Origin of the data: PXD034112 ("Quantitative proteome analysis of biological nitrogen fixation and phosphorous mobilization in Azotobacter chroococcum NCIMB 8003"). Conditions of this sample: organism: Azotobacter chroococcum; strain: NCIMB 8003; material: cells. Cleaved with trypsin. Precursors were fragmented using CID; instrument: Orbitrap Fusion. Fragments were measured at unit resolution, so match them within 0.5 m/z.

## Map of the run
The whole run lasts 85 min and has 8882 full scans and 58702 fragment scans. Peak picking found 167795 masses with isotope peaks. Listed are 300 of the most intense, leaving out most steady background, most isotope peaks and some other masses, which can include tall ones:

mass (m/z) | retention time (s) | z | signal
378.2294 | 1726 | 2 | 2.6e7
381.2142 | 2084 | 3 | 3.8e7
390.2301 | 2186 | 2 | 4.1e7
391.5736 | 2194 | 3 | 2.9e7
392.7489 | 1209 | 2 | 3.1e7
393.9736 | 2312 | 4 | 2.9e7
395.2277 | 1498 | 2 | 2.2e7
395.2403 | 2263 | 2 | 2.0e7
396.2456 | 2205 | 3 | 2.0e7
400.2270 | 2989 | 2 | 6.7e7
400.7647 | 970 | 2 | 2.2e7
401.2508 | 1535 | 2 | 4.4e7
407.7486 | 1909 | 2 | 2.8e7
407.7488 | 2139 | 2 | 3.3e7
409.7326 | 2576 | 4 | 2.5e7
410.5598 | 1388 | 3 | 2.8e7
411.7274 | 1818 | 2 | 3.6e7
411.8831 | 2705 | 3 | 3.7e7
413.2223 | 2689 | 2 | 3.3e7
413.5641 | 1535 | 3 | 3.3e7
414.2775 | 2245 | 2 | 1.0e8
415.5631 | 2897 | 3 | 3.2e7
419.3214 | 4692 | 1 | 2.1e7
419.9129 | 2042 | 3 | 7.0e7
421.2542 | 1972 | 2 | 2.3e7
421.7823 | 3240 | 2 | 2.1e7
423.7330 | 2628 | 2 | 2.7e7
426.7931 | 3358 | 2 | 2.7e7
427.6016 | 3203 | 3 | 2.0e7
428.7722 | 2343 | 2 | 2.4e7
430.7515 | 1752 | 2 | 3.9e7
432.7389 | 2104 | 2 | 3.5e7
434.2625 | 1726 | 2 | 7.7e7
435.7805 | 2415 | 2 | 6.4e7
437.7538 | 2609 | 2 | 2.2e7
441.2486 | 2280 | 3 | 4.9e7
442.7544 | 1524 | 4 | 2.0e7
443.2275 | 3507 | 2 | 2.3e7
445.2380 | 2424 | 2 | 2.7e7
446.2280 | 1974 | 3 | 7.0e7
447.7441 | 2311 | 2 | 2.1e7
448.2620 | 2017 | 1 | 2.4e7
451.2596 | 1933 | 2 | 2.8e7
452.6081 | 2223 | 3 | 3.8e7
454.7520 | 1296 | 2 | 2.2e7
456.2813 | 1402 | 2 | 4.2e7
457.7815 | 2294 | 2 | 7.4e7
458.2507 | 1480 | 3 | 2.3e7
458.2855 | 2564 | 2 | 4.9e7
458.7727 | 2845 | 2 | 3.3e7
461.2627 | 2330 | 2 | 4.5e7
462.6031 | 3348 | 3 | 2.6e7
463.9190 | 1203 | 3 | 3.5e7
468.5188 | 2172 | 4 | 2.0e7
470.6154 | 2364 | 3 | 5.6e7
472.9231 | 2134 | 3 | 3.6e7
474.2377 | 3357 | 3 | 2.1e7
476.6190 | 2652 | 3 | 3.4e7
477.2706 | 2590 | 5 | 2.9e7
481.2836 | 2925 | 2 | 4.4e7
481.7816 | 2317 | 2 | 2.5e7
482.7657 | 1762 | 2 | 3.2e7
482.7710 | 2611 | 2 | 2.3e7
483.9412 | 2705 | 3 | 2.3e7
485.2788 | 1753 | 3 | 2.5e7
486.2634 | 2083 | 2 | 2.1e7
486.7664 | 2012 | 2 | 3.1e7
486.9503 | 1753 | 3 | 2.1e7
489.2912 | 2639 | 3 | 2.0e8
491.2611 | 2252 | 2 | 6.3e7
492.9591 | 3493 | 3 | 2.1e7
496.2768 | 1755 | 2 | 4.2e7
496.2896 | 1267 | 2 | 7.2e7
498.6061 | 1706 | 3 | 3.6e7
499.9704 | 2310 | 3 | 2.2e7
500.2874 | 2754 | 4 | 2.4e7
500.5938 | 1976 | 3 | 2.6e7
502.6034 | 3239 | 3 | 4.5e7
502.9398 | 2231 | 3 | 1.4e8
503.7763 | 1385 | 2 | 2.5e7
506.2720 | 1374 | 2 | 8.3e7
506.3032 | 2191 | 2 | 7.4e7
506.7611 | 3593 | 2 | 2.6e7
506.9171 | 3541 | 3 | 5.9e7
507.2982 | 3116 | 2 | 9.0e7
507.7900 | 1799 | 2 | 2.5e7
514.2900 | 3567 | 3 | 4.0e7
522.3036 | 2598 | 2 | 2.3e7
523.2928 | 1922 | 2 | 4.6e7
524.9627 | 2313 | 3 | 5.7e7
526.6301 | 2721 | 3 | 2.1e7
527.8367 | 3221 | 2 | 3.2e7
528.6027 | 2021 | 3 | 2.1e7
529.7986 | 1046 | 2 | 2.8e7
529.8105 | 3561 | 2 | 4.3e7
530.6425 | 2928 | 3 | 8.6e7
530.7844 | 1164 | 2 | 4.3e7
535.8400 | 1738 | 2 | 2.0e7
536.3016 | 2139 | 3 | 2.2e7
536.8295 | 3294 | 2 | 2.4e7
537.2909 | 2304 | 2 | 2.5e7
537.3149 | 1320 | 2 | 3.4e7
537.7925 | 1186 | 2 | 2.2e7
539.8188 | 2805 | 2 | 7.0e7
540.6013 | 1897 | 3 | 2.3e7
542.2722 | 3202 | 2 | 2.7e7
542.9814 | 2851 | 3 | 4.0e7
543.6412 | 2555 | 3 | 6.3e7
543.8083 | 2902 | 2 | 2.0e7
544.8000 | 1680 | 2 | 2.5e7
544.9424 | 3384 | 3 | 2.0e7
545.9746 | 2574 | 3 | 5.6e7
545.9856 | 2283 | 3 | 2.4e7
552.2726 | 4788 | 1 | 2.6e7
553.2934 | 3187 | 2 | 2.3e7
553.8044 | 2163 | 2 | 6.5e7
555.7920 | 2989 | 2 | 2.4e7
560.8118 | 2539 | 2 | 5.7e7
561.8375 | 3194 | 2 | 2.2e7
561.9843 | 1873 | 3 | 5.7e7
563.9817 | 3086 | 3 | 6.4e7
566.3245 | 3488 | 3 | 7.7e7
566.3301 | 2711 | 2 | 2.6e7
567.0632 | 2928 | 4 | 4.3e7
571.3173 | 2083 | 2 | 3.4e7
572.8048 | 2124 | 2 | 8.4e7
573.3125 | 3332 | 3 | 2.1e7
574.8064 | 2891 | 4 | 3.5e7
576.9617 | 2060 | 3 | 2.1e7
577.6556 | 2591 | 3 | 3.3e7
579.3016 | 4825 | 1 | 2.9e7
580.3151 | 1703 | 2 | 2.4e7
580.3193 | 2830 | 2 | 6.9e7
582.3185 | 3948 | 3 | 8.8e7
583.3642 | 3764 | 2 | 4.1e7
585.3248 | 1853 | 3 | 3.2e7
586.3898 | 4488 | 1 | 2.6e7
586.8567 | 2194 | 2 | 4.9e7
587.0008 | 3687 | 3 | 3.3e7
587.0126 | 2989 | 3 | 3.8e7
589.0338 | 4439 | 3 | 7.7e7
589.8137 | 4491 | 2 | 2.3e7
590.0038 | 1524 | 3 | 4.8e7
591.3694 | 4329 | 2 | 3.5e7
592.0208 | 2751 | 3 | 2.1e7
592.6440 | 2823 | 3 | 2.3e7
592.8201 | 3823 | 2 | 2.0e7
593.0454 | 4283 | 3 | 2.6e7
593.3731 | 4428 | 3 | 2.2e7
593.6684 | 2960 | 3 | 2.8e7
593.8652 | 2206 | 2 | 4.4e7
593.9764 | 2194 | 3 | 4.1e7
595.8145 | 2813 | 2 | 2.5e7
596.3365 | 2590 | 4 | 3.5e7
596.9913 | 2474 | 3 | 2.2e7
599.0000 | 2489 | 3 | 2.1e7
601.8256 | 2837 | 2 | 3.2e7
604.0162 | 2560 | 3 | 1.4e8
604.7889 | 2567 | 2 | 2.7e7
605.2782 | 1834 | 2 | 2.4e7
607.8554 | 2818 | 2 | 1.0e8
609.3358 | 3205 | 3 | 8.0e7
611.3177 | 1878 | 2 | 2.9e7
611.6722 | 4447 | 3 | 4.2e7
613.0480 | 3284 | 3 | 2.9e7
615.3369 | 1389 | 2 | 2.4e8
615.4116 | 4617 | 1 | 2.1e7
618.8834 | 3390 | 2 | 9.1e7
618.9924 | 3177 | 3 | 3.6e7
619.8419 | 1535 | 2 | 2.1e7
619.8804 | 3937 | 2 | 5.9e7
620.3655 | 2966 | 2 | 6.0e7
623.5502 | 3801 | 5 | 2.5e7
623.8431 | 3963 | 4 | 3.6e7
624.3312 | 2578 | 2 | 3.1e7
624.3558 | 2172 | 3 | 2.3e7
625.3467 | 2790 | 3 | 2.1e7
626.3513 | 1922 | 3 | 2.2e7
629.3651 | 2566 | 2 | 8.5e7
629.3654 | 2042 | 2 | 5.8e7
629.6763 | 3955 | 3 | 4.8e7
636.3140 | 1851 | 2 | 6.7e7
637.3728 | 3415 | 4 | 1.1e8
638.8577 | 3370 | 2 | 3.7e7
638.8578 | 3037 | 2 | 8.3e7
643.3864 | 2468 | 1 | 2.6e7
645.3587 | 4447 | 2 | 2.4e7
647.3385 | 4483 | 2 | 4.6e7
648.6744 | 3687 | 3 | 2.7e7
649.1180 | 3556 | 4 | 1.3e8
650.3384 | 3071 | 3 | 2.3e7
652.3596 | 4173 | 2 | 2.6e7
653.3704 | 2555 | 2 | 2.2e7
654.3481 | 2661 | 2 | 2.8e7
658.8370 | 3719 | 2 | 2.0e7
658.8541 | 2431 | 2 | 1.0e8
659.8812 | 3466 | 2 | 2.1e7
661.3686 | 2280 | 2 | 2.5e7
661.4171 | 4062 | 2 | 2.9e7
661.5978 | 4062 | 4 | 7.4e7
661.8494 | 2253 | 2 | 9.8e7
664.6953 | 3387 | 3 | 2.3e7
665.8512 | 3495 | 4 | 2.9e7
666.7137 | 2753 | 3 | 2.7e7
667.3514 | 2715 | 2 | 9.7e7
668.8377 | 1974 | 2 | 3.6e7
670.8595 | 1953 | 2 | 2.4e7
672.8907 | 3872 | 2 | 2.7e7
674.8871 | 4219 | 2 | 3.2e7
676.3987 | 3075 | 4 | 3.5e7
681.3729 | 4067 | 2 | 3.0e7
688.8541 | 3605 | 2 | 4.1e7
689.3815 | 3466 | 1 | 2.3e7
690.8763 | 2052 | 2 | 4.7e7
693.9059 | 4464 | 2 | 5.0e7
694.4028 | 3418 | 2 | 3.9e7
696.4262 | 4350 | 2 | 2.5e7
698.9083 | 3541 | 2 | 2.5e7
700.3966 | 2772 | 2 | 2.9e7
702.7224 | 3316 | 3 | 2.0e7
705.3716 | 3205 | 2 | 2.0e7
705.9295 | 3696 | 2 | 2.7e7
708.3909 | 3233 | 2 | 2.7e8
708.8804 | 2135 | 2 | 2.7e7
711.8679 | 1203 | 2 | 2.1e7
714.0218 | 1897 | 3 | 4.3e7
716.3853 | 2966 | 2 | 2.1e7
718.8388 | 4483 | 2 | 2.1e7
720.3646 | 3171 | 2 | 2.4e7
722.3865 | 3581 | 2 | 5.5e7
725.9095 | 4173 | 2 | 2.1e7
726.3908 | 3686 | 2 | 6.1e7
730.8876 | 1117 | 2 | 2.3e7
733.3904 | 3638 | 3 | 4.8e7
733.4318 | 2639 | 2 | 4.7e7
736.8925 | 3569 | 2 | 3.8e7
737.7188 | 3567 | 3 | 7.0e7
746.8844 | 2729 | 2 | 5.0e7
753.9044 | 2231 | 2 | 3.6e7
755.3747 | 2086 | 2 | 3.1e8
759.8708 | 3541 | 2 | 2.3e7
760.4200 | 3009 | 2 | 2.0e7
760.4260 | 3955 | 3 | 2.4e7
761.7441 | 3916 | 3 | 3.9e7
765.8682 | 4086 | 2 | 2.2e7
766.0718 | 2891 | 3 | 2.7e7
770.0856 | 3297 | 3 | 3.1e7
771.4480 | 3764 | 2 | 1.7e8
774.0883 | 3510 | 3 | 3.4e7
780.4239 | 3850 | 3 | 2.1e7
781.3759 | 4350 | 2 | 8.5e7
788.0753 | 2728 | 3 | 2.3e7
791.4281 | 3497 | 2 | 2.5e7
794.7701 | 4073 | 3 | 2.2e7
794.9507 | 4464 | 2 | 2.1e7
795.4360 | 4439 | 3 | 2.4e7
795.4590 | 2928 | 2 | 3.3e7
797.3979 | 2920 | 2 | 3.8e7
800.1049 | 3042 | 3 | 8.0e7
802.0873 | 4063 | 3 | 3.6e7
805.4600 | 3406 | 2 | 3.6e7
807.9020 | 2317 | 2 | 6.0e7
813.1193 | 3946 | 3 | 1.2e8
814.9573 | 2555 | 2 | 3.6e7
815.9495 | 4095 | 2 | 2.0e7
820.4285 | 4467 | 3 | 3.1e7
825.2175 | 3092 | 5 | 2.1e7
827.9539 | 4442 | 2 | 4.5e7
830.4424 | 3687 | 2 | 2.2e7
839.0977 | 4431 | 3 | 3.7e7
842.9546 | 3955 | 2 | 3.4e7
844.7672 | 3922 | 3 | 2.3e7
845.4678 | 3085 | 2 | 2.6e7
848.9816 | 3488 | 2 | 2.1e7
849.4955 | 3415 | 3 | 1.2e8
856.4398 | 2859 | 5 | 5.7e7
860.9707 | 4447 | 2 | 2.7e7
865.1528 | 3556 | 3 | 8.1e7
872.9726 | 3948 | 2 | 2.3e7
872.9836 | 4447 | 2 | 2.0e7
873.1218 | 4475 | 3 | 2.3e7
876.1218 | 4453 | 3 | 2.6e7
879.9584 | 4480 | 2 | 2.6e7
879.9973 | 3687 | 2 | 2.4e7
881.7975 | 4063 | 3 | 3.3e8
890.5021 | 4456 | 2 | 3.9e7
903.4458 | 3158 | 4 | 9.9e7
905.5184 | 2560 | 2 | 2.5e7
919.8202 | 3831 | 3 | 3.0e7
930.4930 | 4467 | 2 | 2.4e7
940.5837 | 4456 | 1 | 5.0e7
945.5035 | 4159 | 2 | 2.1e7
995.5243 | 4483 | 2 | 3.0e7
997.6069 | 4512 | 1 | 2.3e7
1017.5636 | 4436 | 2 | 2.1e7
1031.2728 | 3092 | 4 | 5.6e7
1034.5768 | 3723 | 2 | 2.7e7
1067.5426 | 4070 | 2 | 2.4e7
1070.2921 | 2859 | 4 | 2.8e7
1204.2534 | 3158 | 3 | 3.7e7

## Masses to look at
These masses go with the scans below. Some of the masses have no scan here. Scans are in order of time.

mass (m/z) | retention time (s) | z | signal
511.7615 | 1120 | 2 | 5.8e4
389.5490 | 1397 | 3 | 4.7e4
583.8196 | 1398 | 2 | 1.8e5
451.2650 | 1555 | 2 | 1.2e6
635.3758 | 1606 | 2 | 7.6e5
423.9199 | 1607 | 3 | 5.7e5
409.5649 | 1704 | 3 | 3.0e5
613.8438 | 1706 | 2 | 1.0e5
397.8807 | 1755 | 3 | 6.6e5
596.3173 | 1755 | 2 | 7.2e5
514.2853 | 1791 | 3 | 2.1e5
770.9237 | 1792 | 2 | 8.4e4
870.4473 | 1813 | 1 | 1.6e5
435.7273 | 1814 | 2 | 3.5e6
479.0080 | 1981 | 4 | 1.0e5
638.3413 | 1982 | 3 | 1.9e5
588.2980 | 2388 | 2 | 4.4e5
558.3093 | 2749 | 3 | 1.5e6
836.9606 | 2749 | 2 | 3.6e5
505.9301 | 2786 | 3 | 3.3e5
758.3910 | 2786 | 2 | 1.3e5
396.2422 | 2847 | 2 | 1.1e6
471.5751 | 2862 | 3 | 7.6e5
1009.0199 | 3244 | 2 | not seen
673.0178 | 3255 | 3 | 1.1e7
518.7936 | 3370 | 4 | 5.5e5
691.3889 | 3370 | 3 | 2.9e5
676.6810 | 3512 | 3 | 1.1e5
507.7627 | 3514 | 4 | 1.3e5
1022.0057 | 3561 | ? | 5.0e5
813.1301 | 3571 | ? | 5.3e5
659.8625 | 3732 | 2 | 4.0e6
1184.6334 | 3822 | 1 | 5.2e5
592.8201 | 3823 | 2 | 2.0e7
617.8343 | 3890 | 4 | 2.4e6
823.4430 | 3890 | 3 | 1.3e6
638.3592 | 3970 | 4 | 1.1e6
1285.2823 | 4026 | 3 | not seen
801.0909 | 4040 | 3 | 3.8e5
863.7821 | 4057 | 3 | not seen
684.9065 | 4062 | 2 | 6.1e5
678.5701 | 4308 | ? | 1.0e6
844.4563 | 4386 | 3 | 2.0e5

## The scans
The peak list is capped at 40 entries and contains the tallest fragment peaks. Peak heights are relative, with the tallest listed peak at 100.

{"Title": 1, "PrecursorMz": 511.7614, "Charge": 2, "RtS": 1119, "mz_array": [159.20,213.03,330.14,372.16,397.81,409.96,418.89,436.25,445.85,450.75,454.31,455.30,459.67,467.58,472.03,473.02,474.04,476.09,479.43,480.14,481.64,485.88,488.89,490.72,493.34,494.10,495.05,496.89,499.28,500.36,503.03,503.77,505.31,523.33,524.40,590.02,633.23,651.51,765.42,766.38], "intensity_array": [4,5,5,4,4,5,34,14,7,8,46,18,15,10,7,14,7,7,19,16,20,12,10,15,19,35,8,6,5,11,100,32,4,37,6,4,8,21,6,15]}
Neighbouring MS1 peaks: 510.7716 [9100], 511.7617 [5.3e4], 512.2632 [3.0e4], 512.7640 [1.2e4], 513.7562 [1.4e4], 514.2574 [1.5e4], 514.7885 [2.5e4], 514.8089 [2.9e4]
Interpreted peaks: 159.20: a2; 372.16: b4; 418.89: y7^2; 436.25: y3; 454.31: y8^2; 500.36: b5; 503.03: p-H2O^2; 505.31: y4-H2O; 523.33: y4; 524.40: y4 isotope; 651.51: y5; 765.42: y6
Best hit: DAANKSFNR [0.99]

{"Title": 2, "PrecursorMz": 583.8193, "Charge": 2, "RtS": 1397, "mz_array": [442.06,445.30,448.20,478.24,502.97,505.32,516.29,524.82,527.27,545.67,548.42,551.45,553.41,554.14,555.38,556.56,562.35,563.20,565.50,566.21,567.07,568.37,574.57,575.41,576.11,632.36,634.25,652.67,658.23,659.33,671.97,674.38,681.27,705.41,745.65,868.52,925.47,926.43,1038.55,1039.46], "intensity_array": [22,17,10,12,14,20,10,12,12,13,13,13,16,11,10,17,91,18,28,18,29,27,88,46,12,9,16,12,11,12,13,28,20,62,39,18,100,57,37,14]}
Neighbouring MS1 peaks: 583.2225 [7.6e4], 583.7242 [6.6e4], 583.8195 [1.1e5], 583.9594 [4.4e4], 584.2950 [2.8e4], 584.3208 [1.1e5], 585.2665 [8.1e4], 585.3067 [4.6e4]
Interpreted peaks: 445.30: b4-NH3; 505.32: y5; 516.29: b5-NH3; 574.57: p-H2O^2; 634.25: y6; 705.41: y7; 868.52: y8; 925.47: y9; 926.43: y9 isotope; 1038.55: y10; 1039.46: y10 isotope
Best hit: KLGYAETGTAR [0.99]

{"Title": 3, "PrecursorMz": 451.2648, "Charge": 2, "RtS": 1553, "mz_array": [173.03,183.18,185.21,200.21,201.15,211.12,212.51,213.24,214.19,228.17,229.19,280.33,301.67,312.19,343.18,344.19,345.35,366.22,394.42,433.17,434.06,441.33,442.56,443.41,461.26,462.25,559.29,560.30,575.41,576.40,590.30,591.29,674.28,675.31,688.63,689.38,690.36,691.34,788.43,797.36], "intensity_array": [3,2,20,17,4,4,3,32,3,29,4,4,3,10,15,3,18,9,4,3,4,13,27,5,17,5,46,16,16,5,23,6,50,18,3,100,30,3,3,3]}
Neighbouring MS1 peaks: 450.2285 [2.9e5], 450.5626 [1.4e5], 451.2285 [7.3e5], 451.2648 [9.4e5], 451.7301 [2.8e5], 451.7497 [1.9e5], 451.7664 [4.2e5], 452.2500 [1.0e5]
Interpreted peaks: 185.21: a2; 213.24: b2; 312.19: b3; 345.35: y6^2; 441.33: b4; 442.56: p-H2O^2; 461.26: y4; 462.25: y4 isotope; 590.30: y5; 591.29: y5 isotope; 689.38: y6; 690.36: y6 isotope; 788.43: y7
Best hit: IVVEGTQR [0.75]

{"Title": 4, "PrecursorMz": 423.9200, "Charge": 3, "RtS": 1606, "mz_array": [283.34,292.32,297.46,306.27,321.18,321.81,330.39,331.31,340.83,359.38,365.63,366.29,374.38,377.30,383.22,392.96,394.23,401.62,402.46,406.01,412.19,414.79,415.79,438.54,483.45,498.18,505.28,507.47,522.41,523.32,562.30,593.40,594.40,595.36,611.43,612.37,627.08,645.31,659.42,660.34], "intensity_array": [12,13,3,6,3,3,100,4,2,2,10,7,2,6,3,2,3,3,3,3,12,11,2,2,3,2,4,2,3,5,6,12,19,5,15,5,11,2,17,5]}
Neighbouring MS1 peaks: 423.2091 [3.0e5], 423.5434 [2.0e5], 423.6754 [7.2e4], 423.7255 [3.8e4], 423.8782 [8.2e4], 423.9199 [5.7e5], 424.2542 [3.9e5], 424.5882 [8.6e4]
Interpreted peaks: 306.27: b6^2; 330.39: y6^2; 365.63: y7^2; 377.30: y3; 505.28: y4; 507.47: y10^2; 522.41: b5-H2O; 523.32: b5-NH3; 562.30: y5; 593.40: b6-H2O; 594.40: b6-NH3; 595.36: b6-NH3 isotope; 611.43: b6; 612.37: b6 isotope; 659.42: y6; 660.34: y6 isotope
Best hit: QKLGIAPGQTTR [0.99]

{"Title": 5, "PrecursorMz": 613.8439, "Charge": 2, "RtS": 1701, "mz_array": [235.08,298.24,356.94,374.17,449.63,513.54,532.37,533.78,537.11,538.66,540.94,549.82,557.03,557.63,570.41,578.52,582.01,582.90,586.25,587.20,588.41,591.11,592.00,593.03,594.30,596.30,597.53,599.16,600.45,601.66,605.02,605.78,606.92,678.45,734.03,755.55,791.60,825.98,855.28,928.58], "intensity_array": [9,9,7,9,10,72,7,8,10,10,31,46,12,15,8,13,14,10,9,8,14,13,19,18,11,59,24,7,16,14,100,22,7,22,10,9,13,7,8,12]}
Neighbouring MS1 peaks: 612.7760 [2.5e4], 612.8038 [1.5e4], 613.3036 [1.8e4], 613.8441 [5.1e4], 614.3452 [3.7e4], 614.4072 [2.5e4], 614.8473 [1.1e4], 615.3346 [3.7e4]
Interpreted peaks: 513.54: y8^2; 540.94: b9^2; 557.03: y9^2; 605.02: p-H2O^2; 678.45: y5 or b6; 791.60: y6; 928.58: y7
Best hit: NSPHLEVFRK [0.99]

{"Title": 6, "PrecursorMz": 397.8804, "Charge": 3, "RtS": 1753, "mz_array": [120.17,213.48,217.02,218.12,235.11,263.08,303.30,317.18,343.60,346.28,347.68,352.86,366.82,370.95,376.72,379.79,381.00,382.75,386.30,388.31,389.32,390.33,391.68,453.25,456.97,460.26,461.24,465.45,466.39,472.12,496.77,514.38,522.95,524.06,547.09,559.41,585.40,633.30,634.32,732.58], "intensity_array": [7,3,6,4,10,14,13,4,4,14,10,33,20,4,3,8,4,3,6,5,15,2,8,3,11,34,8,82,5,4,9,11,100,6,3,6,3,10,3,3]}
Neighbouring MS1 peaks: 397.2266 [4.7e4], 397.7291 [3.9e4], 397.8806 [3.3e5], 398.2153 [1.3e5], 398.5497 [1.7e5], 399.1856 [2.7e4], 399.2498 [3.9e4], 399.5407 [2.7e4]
Interpreted peaks: 235.11: a2; 263.08: b2; 317.18: b5^2; 346.28: y4; 366.82: b6^2; 460.26: y5; 461.24: y5 isotope; 465.45: y9^2; 514.38: b10-H2O^2 or y10-NH3^2; 522.95: y10^2; 559.41: y6; 633.30: b5; 634.32: b5 isotope
Best hit: FDDRVVNGAAK [0.99]

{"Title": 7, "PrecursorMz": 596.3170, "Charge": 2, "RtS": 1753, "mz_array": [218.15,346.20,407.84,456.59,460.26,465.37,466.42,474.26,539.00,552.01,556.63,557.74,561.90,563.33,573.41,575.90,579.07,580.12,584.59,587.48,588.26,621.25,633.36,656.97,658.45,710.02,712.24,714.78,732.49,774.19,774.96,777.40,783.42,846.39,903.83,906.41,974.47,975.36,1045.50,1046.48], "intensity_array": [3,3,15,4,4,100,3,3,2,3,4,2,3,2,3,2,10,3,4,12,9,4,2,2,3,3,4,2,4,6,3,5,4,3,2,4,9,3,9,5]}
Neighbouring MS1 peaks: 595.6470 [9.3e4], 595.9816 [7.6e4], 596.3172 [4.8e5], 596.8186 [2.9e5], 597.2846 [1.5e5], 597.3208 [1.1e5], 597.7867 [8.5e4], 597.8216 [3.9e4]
The same neutral mass as scan 6, in a different charge state and at about the same time. Recurring here: that scan's b5, y4, y5 and y9^2.
Interpreted peaks: 218.15: y2; 346.20: y4; 407.84: y8^2; 460.26: y5; 465.37: y9^2; 587.48: p-H2O^2; 633.36: b5; 658.45: y7; 732.49: b6; 846.39: b7; 974.47: b9; 975.36: b9 isotope; 1045.50: b10; 1046.48: b10 isotope
Best hit: FDDRVVNGAAK [0.99]

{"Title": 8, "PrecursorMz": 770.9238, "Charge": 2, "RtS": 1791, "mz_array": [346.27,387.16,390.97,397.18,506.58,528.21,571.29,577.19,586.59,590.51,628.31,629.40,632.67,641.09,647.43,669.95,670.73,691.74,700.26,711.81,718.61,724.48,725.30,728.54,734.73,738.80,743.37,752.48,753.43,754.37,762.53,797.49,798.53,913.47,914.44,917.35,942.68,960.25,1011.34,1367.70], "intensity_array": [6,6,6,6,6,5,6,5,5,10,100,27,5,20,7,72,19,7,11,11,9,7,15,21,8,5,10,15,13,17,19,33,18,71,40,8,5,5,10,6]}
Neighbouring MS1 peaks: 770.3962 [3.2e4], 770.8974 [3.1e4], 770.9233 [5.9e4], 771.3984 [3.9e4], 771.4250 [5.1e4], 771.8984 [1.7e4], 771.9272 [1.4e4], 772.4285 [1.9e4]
Interpreted peaks: 586.59: y11^2; 628.31: y6; 629.40: y6 isotope; 725.30: y7-H2O; 743.37: y7; 913.47: b9; 914.44: b9 isotope
Best hit: ANLASQGRDPSVVAR [0.60]

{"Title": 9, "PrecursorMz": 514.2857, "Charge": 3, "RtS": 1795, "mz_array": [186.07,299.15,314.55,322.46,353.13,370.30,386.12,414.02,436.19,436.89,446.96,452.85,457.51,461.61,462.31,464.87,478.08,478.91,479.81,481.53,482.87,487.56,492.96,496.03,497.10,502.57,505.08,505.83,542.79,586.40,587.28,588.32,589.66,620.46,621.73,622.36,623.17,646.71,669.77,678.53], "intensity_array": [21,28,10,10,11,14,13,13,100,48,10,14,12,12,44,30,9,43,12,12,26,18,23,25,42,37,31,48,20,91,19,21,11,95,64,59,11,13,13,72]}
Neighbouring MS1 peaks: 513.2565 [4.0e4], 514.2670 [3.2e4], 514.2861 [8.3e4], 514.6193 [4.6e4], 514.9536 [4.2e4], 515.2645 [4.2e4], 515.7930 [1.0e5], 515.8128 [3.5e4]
Interpreted peaks: 186.07: b2; 299.15: b3; 353.13: b4-NH3; 370.30: b4; 452.85: y13^3; 457.51: b9^2; 478.91: y9^2; 505.83: b10^2; 542.79: y10^2; 586.40: y11^2; 621.73: y12^2; 678.53: y13^2
Best hit: ANLASQGRDPSVVAR [0.99]

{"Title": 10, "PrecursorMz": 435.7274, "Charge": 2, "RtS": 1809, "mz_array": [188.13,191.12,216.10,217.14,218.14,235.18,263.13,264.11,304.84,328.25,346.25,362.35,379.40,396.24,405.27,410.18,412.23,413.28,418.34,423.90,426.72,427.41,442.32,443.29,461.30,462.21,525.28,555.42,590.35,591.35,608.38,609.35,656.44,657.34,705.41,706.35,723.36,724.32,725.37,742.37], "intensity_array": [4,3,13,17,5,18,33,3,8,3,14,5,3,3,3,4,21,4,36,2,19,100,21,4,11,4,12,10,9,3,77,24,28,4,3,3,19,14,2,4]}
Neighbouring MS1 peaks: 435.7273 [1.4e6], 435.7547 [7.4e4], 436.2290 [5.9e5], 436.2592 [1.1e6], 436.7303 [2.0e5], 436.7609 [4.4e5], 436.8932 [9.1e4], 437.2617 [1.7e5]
Interpreted peaks: 218.14: y2; 235.18: a2; 263.13: b2; 304.84: y5^2; 328.25: y3-H2O; 346.25: y3; 362.35: y6^2; 410.18: b3; 426.72: p-H2O^2; 461.30: y4; 462.21: y4 isotope; 525.28: b4; 590.35: y5-H2O; 608.38: y5; 609.35: y5 isotope; 705.41: y6-H2O; 723.36: y6
Best hit: FDFDKAK [0.99]

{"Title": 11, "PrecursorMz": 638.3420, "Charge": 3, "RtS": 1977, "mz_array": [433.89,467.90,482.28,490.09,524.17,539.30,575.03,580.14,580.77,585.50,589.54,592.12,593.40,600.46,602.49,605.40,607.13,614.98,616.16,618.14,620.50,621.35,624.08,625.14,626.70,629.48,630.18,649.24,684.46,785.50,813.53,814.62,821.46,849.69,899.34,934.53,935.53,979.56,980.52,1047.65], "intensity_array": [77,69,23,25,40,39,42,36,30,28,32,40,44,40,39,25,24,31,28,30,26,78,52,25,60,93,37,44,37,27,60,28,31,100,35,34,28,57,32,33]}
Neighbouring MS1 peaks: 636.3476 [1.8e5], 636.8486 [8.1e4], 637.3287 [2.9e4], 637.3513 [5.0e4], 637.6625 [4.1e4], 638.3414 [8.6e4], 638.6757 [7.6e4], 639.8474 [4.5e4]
Interpreted peaks: 467.90: y10^2; 482.28: b5; 490.09: b9^2; 524.17: y11^2; 589.54: b11^2; 592.12: y6; 649.24: y7; 813.53: y16^2; 934.53: y10; 979.56: b9; 980.52: b9 isotope; 1047.65: y11
Best hit: SSIGHIRDLPTSGSASTAR [0.90]

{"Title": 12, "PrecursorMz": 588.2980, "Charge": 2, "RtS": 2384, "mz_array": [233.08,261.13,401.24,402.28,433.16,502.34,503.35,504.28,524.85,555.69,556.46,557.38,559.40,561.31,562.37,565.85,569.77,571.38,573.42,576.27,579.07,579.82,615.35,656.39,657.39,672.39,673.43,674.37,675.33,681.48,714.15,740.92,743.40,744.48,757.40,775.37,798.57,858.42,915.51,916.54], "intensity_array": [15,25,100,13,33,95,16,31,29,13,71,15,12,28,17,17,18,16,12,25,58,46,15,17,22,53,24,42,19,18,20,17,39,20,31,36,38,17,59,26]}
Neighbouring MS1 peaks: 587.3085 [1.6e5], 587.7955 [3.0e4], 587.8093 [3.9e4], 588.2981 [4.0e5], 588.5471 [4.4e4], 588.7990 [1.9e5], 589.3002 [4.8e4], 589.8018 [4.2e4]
Interpreted peaks: 233.08: a2; 261.13: b2; 401.24: y3; 402.28: y3 isotope; 433.16: b4; 502.34: y4; 503.35: y4 isotope; 504.28: b5; 561.31: b6; 579.07: p-H2O^2; 615.35: y5; 656.39: b7-H2O; 672.39: y6; 673.43: y6 isotope; 674.37: b7; 675.33: b7 isotope; 743.40: y7; 744.48: y7 isotope; 757.40: b8-H2O; 775.37: b8; 858.42: y8; 915.51: y9; 916.54: y9 isotope
Best hit: M[Oxidation]LGDAGLTPER [0.99]

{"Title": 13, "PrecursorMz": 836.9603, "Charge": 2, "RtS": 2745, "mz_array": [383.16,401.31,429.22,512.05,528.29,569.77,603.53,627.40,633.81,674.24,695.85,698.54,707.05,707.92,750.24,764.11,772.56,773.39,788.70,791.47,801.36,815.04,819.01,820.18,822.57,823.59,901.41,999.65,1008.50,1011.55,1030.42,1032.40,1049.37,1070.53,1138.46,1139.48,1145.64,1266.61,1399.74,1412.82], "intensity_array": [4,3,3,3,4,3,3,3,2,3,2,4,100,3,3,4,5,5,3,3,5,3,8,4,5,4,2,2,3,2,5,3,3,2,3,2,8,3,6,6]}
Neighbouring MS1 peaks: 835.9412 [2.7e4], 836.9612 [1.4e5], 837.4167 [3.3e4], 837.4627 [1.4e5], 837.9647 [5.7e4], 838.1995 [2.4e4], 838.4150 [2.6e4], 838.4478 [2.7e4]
Interpreted peaks: 401.31: a4; 429.22: b4; 528.29: b5; 674.24: y6; 707.05: y13^2; 772.56: b7; 901.41: y8; 999.65: b9; 1030.42: y9; 1070.53: b10; 1145.64: y10; 1412.82: y13
Best hit: FLPAVDEQVAKEAQK [0.99]

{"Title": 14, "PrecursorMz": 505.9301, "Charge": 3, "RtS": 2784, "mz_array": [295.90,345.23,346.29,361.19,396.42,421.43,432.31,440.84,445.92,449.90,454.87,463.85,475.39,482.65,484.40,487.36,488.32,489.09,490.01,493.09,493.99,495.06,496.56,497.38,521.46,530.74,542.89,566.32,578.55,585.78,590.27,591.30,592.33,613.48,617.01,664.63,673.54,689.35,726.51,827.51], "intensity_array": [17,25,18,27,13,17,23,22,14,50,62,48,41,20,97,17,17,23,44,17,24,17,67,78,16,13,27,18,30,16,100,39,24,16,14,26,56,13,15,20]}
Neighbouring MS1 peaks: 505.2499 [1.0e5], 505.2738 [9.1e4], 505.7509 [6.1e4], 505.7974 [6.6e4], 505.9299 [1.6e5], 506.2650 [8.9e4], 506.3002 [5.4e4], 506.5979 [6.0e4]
Interpreted peaks: 295.90: y5^2; 345.23: y6^2; 454.87: b9-H2O^2; 463.85: b9^2; 475.39: y4; 521.46: b10^2; 566.32: y10^2; 585.78: b11^2; 590.27: y5; 591.30: y5 isotope; 617.01: y11^2; 673.54: y12^2; 689.35: y6; 726.51: b7; 827.51: b8
Best hit: GLLTHGFTVDENGR [0.99]

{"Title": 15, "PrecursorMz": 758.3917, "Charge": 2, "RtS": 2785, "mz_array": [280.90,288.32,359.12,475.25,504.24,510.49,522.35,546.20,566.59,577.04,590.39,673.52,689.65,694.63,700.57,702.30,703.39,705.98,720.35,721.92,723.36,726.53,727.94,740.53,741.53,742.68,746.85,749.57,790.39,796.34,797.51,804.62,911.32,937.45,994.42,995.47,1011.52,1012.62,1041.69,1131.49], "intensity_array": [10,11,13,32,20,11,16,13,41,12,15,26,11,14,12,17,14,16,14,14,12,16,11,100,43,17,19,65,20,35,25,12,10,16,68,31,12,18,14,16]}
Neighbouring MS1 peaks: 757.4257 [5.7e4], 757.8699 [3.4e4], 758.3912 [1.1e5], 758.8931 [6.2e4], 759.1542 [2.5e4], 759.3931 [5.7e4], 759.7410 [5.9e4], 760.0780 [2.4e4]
The same neutral mass as scan 14, in a different charge state and at about the same time. Recurring here: that scan's b7, y4, y5, y10^2 and y12^2.
Interpreted peaks: 475.25: y4; 504.24: b5-H2O; 522.35: b5; 566.59: y10^2; 590.39: y5; 673.52: y12^2; 726.53: b7; 749.57: p-H2O^2; 790.39: y7; 937.45: y8; 994.42: y9; 995.47: y9 isotope; 1041.69: b10; 1131.49: y10
Best hit: GLLTHGFTVDENGR [0.99]

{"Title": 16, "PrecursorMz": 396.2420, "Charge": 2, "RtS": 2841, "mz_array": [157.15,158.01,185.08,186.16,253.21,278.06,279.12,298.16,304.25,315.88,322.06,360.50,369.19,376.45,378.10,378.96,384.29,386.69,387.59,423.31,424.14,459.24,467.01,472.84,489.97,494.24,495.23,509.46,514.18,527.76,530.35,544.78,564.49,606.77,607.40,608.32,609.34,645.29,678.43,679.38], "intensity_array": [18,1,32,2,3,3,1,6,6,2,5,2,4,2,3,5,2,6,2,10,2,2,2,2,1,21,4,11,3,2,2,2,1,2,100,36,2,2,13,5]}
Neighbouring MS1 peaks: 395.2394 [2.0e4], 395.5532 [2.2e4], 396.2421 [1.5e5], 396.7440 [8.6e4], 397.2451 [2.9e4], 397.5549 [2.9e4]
Interpreted peaks: 157.15: a2; 185.08: b2; 298.16: b3; 304.25: y5^2; 369.19: b4; 423.31: y3; 424.14: y3 isotope; 494.24: y4; 495.23: y4 isotope; 607.40: y5; 608.32: y5 isotope; 678.43: y6; 679.38: y6 isotope
Best hit: LALAFEK [0.99]

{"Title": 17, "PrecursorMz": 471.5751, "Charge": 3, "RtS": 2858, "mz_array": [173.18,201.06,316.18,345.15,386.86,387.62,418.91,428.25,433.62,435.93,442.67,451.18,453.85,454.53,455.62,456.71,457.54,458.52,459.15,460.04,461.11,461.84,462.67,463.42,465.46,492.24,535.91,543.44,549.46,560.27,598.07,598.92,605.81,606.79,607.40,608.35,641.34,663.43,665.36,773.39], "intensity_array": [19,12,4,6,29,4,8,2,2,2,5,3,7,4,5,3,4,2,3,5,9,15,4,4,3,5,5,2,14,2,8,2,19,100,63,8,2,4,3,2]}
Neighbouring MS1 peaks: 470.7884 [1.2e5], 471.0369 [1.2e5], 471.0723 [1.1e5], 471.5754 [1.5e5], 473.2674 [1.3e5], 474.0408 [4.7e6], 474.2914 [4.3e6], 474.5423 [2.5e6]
Interpreted peaks: 173.18: a2; 201.06: b2; 316.18: b3; 345.15: y6^2; 418.91: y7^2; 492.24: y8^2; 549.46: y9^2; 560.27: b5-NH3; 598.07: y10-H2O^2; 606.79: y10^2; 663.43: y11^2
Best hit: SLDNFFGRETAR [0.99]

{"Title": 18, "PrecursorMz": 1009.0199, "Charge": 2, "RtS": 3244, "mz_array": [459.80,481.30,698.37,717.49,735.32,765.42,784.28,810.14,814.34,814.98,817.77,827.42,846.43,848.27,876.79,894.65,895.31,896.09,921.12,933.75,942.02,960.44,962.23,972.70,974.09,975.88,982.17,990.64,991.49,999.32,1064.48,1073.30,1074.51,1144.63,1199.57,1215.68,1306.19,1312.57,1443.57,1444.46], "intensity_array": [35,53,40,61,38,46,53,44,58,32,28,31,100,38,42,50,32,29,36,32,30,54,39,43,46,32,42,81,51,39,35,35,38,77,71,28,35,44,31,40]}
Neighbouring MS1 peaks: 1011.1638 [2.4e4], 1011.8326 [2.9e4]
Interpreted peaks: 717.49: y7; 960.44: y9; 1073.30: y10; 1144.63: y11; 1215.68: y12; 1443.57: y14
Best hit: GQQFILDAALDKNAGDANR [0.90]

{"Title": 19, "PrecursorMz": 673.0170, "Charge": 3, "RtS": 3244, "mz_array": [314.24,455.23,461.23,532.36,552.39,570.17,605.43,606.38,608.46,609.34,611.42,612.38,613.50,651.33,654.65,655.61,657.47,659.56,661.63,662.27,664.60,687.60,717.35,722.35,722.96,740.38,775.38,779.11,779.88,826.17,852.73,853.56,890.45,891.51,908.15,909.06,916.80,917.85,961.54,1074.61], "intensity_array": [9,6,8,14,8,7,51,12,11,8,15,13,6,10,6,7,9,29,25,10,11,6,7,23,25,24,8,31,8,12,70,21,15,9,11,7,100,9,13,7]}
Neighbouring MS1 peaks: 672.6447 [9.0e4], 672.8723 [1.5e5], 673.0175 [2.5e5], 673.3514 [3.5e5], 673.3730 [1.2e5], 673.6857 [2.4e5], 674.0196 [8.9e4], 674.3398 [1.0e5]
Interpreted peaks: 314.24: b3; 461.23: b4; 532.36: y5; 605.43: y17-H2O^3; 608.46: y12^2; 611.42: y17^3; 651.33: b12^2; 687.60: b6; 717.35: y7; 722.35: y14^2; 779.11: y15^2; 852.73: y16^2; 916.80: y17^2
Best hit: GQQFILDAALDKNAGDANR [0.90]

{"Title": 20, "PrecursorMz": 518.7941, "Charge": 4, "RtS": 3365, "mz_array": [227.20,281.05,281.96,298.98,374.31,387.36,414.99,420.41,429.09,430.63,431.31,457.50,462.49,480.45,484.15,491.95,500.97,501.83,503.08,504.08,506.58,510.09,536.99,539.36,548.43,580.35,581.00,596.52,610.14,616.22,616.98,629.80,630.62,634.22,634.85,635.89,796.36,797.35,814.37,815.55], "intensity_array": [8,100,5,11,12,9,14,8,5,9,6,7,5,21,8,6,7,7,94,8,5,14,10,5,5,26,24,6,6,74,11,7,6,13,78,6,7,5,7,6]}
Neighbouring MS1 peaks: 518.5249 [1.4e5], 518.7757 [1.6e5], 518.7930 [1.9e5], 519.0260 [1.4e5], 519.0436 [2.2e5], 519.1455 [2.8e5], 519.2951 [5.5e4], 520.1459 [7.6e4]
Interpreted peaks: 227.20: b2; 374.31: y6^2; 387.36: y10^3; 430.63: y7^2; 480.45: y8^2; 500.97: b10^2; 536.99: y9^2; 580.35: y10^2; 616.22: y17^3; 629.80: y11^2; 796.36: b8-H2O; 814.37: b8
Best hit: LLTDQDGAVSIVLGQHHIR [0.99]

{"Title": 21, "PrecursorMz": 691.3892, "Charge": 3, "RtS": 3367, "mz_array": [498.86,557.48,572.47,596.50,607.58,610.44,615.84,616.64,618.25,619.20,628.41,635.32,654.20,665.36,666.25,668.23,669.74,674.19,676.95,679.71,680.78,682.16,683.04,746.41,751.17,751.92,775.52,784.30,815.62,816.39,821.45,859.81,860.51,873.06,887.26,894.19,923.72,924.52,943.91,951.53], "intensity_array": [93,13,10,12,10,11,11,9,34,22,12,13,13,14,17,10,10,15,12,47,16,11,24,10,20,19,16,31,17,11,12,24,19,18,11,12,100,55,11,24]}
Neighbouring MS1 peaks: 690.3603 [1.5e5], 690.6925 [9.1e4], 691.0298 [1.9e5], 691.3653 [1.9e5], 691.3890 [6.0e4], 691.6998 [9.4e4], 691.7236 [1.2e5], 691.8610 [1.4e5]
Interpreted peaks: 557.48: b11^2; 665.36: y12^2; 815.62: y15^2 or b16-H2O^2; 860.51: y7; 873.06: y16^2; 923.72: y17^2
Best hit: LLTDQDGAVSIVLGQHHIR [0.90]

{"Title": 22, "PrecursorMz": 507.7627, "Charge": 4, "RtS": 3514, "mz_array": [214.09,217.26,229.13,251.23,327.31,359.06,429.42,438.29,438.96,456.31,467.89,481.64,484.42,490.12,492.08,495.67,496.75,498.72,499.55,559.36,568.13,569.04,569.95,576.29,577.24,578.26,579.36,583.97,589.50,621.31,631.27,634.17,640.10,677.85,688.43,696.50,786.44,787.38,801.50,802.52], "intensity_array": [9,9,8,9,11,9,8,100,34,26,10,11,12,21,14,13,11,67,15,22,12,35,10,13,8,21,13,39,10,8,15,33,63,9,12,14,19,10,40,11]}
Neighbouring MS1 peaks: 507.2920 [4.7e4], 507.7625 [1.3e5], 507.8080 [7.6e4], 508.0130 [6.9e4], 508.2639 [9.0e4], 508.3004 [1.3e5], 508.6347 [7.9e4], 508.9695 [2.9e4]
Interpreted peaks: 438.29: y7^2; 484.42: y12^3; 495.67: y8^2; 569.04: y9^2; 578.26: b5; 583.97: y15^3; 634.17: y10^2; 677.85: y11^2
Best hit: FMGQNPSEFDPRKYLAK [0.90]

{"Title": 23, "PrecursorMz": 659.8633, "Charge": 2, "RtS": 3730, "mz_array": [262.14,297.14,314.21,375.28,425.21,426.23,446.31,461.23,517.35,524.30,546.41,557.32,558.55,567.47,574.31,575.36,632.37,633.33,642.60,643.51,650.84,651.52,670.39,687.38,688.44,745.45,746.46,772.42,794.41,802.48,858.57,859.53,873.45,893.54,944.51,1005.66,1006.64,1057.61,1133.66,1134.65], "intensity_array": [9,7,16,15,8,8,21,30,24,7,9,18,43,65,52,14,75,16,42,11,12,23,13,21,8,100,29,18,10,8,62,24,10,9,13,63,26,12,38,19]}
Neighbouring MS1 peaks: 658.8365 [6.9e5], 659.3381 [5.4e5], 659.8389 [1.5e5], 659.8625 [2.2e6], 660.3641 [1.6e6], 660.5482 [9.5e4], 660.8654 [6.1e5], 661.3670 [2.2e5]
Compared with scan 18, this peptide measures about 698.31 Da lighter. Moved by the same mass: scan 18's y9 to 262.14 (y2 here), y10 to 375.28 (y3 here), y11 to 446.31 (y4 here), y12 to 517.35 (y5 here), y14 to 745.45 (y7 here).
Interpreted peaks: 262.14: y2; 297.14: b3-NH3; 314.21: b3; 375.28: y3; 446.31: y4; 461.23: b4; 517.35: y5; 546.41: a5; 557.32: b5-NH3; 558.55: y10-H2O^2; 567.47: y10^2; 574.31: b5; 575.36: b5 isotope; 632.37: y6; 633.33: y6 isotope; 650.84: p-H2O^2; 670.39: b6-NH3; 687.38: b6; 688.44: b6 isotope; 745.45: y7; 746.46: y7 isotope; 802.48: b7; 858.57: y8; 859.53: y8 isotope; 873.45: b8; 944.51: b9; 1005.66: y9; 1006.64: y9 isotope; 1057.61: b10; 1133.66: y10; 1134.65: y10 isotope
Best hit: GQQFILDAALDK [0.99]

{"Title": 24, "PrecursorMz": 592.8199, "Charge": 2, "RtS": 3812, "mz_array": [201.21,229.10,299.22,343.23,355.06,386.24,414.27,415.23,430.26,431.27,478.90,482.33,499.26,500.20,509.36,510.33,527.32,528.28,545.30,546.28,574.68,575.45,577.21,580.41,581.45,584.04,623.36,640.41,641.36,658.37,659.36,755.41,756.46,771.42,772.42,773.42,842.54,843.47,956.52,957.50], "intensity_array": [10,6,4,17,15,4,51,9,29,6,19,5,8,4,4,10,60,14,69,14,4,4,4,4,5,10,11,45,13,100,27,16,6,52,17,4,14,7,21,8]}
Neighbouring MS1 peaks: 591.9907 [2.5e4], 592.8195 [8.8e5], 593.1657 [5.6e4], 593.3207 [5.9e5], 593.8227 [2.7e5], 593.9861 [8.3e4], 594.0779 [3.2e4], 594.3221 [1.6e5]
Interpreted peaks: 201.21: a2 or y2-NH3; 229.10: b2; 343.23: b3; 414.27: b4; 415.23: b4 isotope; 430.26: y4; 431.27: y4 isotope; 478.90: y9^2; 509.36: b5-H2O; 510.33: b5-NH3; 527.32: b5; 545.30: y5; 546.28: y5 isotope; 584.04: p-H2O^2; 623.36: b6-NH3; 640.41: b6; 658.37: y6; 659.36: y6 isotope; 755.41: b7; 756.46: b7 isotope; 771.42: y7; 772.42: y7 isotope; 842.54: y8; 843.47: y8 isotope; 956.52: y9; 957.50: y9 isotope
Best hit: DINALLDPDAK [0.99]

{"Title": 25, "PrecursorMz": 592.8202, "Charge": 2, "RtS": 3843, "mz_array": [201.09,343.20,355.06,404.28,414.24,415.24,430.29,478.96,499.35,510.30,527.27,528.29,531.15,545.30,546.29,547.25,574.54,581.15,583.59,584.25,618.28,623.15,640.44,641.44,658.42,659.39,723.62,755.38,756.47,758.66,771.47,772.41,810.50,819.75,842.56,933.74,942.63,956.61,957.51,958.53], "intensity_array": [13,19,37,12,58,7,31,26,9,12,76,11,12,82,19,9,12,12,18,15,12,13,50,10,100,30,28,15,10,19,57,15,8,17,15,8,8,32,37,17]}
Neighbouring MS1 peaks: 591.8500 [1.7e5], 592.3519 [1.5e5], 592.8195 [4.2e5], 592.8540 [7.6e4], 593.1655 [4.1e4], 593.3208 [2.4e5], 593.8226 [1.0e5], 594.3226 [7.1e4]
Same precursor as scan 24. Recurring here: scan 24's b7, y4, y5, y6, y7, y8, y9 and y9^2.
Interpreted peaks: 201.09: a2 or y2-NH3; 343.20: b3; 414.24: b4; 415.24: b4 isotope; 430.29: y4; 478.96: y9^2; 499.35: a5; 510.30: b5-NH3; 527.27: b5; 545.30: y5; 546.29: y5 isotope; 640.44: b6; 641.44: b6 isotope; 658.42: y6; 659.39: y6 isotope; 755.38: b7; 771.47: y7; 772.41: y7 isotope; 842.56: y8; 956.61: y9
Best hit: DINALLDPDAK [0.99]

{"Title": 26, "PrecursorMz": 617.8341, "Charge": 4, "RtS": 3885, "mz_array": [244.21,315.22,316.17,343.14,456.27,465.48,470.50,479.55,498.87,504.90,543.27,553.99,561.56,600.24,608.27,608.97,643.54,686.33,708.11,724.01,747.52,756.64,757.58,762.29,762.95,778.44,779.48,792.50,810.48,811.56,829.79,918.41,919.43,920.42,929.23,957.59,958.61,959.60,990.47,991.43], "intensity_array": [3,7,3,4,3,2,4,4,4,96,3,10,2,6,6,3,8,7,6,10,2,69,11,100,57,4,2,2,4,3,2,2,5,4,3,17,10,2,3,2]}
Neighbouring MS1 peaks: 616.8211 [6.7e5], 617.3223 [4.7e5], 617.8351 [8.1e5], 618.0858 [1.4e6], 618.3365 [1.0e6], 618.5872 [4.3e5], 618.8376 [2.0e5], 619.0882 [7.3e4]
Interpreted peaks: 504.90: y14^3; 553.99: y15^3; 643.54: y12^2 or y18^3; 708.11: y13^2; 724.01: y20^3; 756.64: y14^2; 762.29: y21^3; 792.50: b8-H2O; 810.48: b8; 929.23: y17^2; 957.59: b9; 958.61: b9 isotope
Best hit: AIDIKAPTFPESIADGTVATWHK [0.99]

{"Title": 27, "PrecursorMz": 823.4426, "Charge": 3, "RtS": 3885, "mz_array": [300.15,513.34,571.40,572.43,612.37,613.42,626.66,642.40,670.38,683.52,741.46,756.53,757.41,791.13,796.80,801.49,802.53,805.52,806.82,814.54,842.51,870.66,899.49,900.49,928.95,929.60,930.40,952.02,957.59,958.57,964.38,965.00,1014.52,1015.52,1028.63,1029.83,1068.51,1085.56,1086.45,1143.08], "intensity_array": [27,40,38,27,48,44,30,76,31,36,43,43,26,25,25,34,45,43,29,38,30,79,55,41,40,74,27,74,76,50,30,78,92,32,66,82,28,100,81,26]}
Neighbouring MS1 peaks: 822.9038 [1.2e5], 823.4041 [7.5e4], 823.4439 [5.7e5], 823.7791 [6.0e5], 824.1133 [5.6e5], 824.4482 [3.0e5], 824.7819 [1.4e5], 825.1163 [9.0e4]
The same neutral mass as scan 26, at another charge and at about the same time. Shared peaks include scan 26's b9, y14^2 and y17^2.
Interpreted peaks: 300.15: b3; 571.40: y4; 612.37: b6; 642.40: y5; 741.46: y6; 756.53: y14^2; 842.51: y7; 899.49: y8; 928.95: y17^2; 957.59: b9; 958.57: b9 isotope; 964.38: y18^2; 1014.52: y9; 1015.52: y9 isotope; 1028.63: y19^2; 1068.51: y10-NH3; 1085.56: y10; 1086.45: y10 isotope; 1143.08: y21^2
Best hit: AIDIKAPTFPESIADGTVATWHK [0.99]

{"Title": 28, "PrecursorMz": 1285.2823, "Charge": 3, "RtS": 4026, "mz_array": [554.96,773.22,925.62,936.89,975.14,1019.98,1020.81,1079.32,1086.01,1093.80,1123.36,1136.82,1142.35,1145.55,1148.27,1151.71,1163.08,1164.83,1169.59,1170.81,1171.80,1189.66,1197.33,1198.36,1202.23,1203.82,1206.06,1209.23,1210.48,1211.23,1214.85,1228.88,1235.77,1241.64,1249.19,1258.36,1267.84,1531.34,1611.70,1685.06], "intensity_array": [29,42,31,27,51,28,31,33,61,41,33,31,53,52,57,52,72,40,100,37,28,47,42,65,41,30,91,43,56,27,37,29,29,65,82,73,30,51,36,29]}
Interpreted peaks: no ion series assigned
Best hit: not identified

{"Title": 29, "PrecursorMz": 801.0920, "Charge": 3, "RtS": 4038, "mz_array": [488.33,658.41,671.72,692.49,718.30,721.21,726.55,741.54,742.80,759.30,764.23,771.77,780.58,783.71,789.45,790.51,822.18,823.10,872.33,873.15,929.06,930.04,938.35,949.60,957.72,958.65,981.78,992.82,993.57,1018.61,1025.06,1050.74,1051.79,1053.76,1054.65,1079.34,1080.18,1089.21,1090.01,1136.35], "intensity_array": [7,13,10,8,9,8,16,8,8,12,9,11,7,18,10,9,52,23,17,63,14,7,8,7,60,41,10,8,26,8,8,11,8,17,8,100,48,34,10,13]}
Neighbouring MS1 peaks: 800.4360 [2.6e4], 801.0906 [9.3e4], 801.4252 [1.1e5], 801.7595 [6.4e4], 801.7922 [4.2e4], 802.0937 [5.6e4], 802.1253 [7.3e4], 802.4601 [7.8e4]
Interpreted peaks: 488.33: b5; 658.41: b7; 692.49: b13^2; 718.30: y6; 741.54: b8-H2O; 742.80: b14^2; 759.30: b8; 789.45: y7; 822.18: y14^2; 872.33: y15^2; 929.06: y16^2; 957.72: y17^2; 1018.61: y9; 1050.74: y19^2; 1079.34: y20^2
Best hit: MLGDAGLTPERLETQAEVSLE[Methyl]K [0.40] or MLGDAGLTPERLETQAE[Methyl]VSLEK [0.40]
The fragments leave the site open.

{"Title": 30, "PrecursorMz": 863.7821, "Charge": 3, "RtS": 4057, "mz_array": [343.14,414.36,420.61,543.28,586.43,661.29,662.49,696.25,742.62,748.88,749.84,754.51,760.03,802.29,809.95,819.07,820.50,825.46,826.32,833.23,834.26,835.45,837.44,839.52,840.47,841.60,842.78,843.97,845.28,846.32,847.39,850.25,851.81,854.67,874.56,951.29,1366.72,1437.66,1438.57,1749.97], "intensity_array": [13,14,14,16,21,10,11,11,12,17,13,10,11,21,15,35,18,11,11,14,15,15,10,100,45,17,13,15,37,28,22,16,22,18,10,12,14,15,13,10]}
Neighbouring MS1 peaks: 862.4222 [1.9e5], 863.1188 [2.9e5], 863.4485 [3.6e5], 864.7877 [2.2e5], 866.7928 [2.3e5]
Interpreted peaks: 343.14: y6^2; 420.61: y8^2; 586.43: y5; 742.62: y7; 754.51: b14^2; 809.95: b15-H2O^2; 819.07: b15^2; 839.52: y8; 840.47: y8 isotope; 1749.97: b16
Best hit: LSADDIRGESAYNDELPGVVQALR at M+1 [0.90]

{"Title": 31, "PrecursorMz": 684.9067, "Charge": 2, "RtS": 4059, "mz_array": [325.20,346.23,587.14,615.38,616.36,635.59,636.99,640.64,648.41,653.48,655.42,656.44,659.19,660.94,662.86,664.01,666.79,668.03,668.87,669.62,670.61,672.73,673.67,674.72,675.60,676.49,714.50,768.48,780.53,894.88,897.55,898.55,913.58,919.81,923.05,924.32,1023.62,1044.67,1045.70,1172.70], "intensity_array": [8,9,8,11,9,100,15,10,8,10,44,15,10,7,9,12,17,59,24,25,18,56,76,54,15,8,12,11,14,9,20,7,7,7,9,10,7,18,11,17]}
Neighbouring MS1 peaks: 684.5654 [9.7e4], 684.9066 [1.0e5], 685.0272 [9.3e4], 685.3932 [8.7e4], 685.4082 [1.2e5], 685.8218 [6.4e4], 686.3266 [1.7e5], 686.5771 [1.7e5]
Interpreted peaks: 325.20: b4; 346.23: y3; 587.14: y11^2; 635.59: y12^2; 655.42: y6; 656.44: y6 isotope; 714.50: b7; 768.48: y7; 897.55: y8; 898.55: y8 isotope; 1023.62: b10; 1044.67: y9; 1045.70: y9 isotope; 1172.70: y11
Best hit: VPGAFEIPLVAQK [0.99]

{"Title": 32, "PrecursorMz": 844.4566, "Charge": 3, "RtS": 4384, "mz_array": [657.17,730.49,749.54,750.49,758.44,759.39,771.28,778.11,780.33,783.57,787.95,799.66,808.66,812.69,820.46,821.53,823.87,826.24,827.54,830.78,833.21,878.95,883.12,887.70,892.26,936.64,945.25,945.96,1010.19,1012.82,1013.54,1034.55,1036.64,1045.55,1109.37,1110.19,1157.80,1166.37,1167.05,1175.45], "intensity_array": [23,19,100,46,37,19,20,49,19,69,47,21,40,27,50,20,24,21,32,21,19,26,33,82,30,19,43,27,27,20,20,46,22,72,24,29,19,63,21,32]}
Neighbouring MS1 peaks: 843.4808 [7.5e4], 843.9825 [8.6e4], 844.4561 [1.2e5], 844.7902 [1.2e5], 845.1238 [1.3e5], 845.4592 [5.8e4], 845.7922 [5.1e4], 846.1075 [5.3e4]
Interpreted peaks: 749.54: y7 or b13^2; 758.44: b7; 759.39: b7 isotope; 778.11: y21^3; 820.46: y8; 821.53: y8 isotope; 887.70: y16^2; 892.26: b16^2; 945.25: y17^2; 1012.82: b19^2; 1034.55: y10; 1166.37: y21^2
Best hit: TVIESLDPQTRQETLAGLAVMMK [0.90]

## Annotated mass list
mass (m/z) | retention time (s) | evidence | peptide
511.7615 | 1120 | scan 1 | DAANKSFNR
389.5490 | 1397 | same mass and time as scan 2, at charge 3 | KLGYAETGTAR
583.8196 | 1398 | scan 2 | KLGYAETGTAR
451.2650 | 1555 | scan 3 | IVVEGTQR (uncertain)
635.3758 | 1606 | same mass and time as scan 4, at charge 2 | QKLGIAPGQTTR
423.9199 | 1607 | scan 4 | QKLGIAPGQTTR
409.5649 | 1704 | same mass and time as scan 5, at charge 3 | NSPHLEVFRK
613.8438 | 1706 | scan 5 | NSPHLEVFRK
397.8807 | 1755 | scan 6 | FDDRVVNGAAK
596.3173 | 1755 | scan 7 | FDDRVVNGAAK
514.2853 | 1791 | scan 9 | ANLASQGRDPSVVAR
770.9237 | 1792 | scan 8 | ANLASQGRDPSVVAR (uncertain)
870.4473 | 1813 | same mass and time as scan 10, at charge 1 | FDFDKAK
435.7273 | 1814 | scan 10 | FDFDKAK
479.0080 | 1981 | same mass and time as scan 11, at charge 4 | SSIGHIRDLPTSGSASTAR
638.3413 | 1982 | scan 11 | SSIGHIRDLPTSGSASTAR
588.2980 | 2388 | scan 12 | M[Oxidation]LGDAGLTPER
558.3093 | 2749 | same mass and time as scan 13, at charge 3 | FLPAVDEQVAKEAQK
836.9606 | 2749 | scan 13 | FLPAVDEQVAKEAQK
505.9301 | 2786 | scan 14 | GLLTHGFTVDENGR
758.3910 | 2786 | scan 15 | GLLTHGFTVDENGR
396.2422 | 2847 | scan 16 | LALAFEK
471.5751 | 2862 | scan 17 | SLDNFFGRETAR
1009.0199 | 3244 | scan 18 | GQQFILDAALDKNAGDANR
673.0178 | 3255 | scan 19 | GQQFILDAALDKNAGDANR
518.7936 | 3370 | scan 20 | LLTDQDGAVSIVLGQHHIR
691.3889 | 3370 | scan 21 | LLTDQDGAVSIVLGQHHIR
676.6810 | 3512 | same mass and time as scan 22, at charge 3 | FMGQNPSEFDPRKYLAK
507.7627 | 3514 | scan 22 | FMGQNPSEFDPRKYLAK
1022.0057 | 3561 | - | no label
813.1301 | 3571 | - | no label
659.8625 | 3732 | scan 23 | GQQFILDAALDK
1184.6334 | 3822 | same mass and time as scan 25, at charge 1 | DINALLDPDAK
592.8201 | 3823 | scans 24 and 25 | DINALLDPDAK
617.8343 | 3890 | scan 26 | AIDIKAPTFPESIADGTVATWHK
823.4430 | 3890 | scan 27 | AIDIKAPTFPESIADGTVATWHK
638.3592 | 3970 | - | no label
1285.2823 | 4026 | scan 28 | no label
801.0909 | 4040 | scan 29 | MLGDAGLTPERLETQAEVSLE[Methyl]K (site uncertain)
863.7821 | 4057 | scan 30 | LSADDIRGESAYNDELPGVVQALR at M+1
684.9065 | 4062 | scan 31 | VPGAFEIPLVAQK
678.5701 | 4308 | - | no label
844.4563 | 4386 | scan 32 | TVIESLDPQTRQETLAGLAVMMK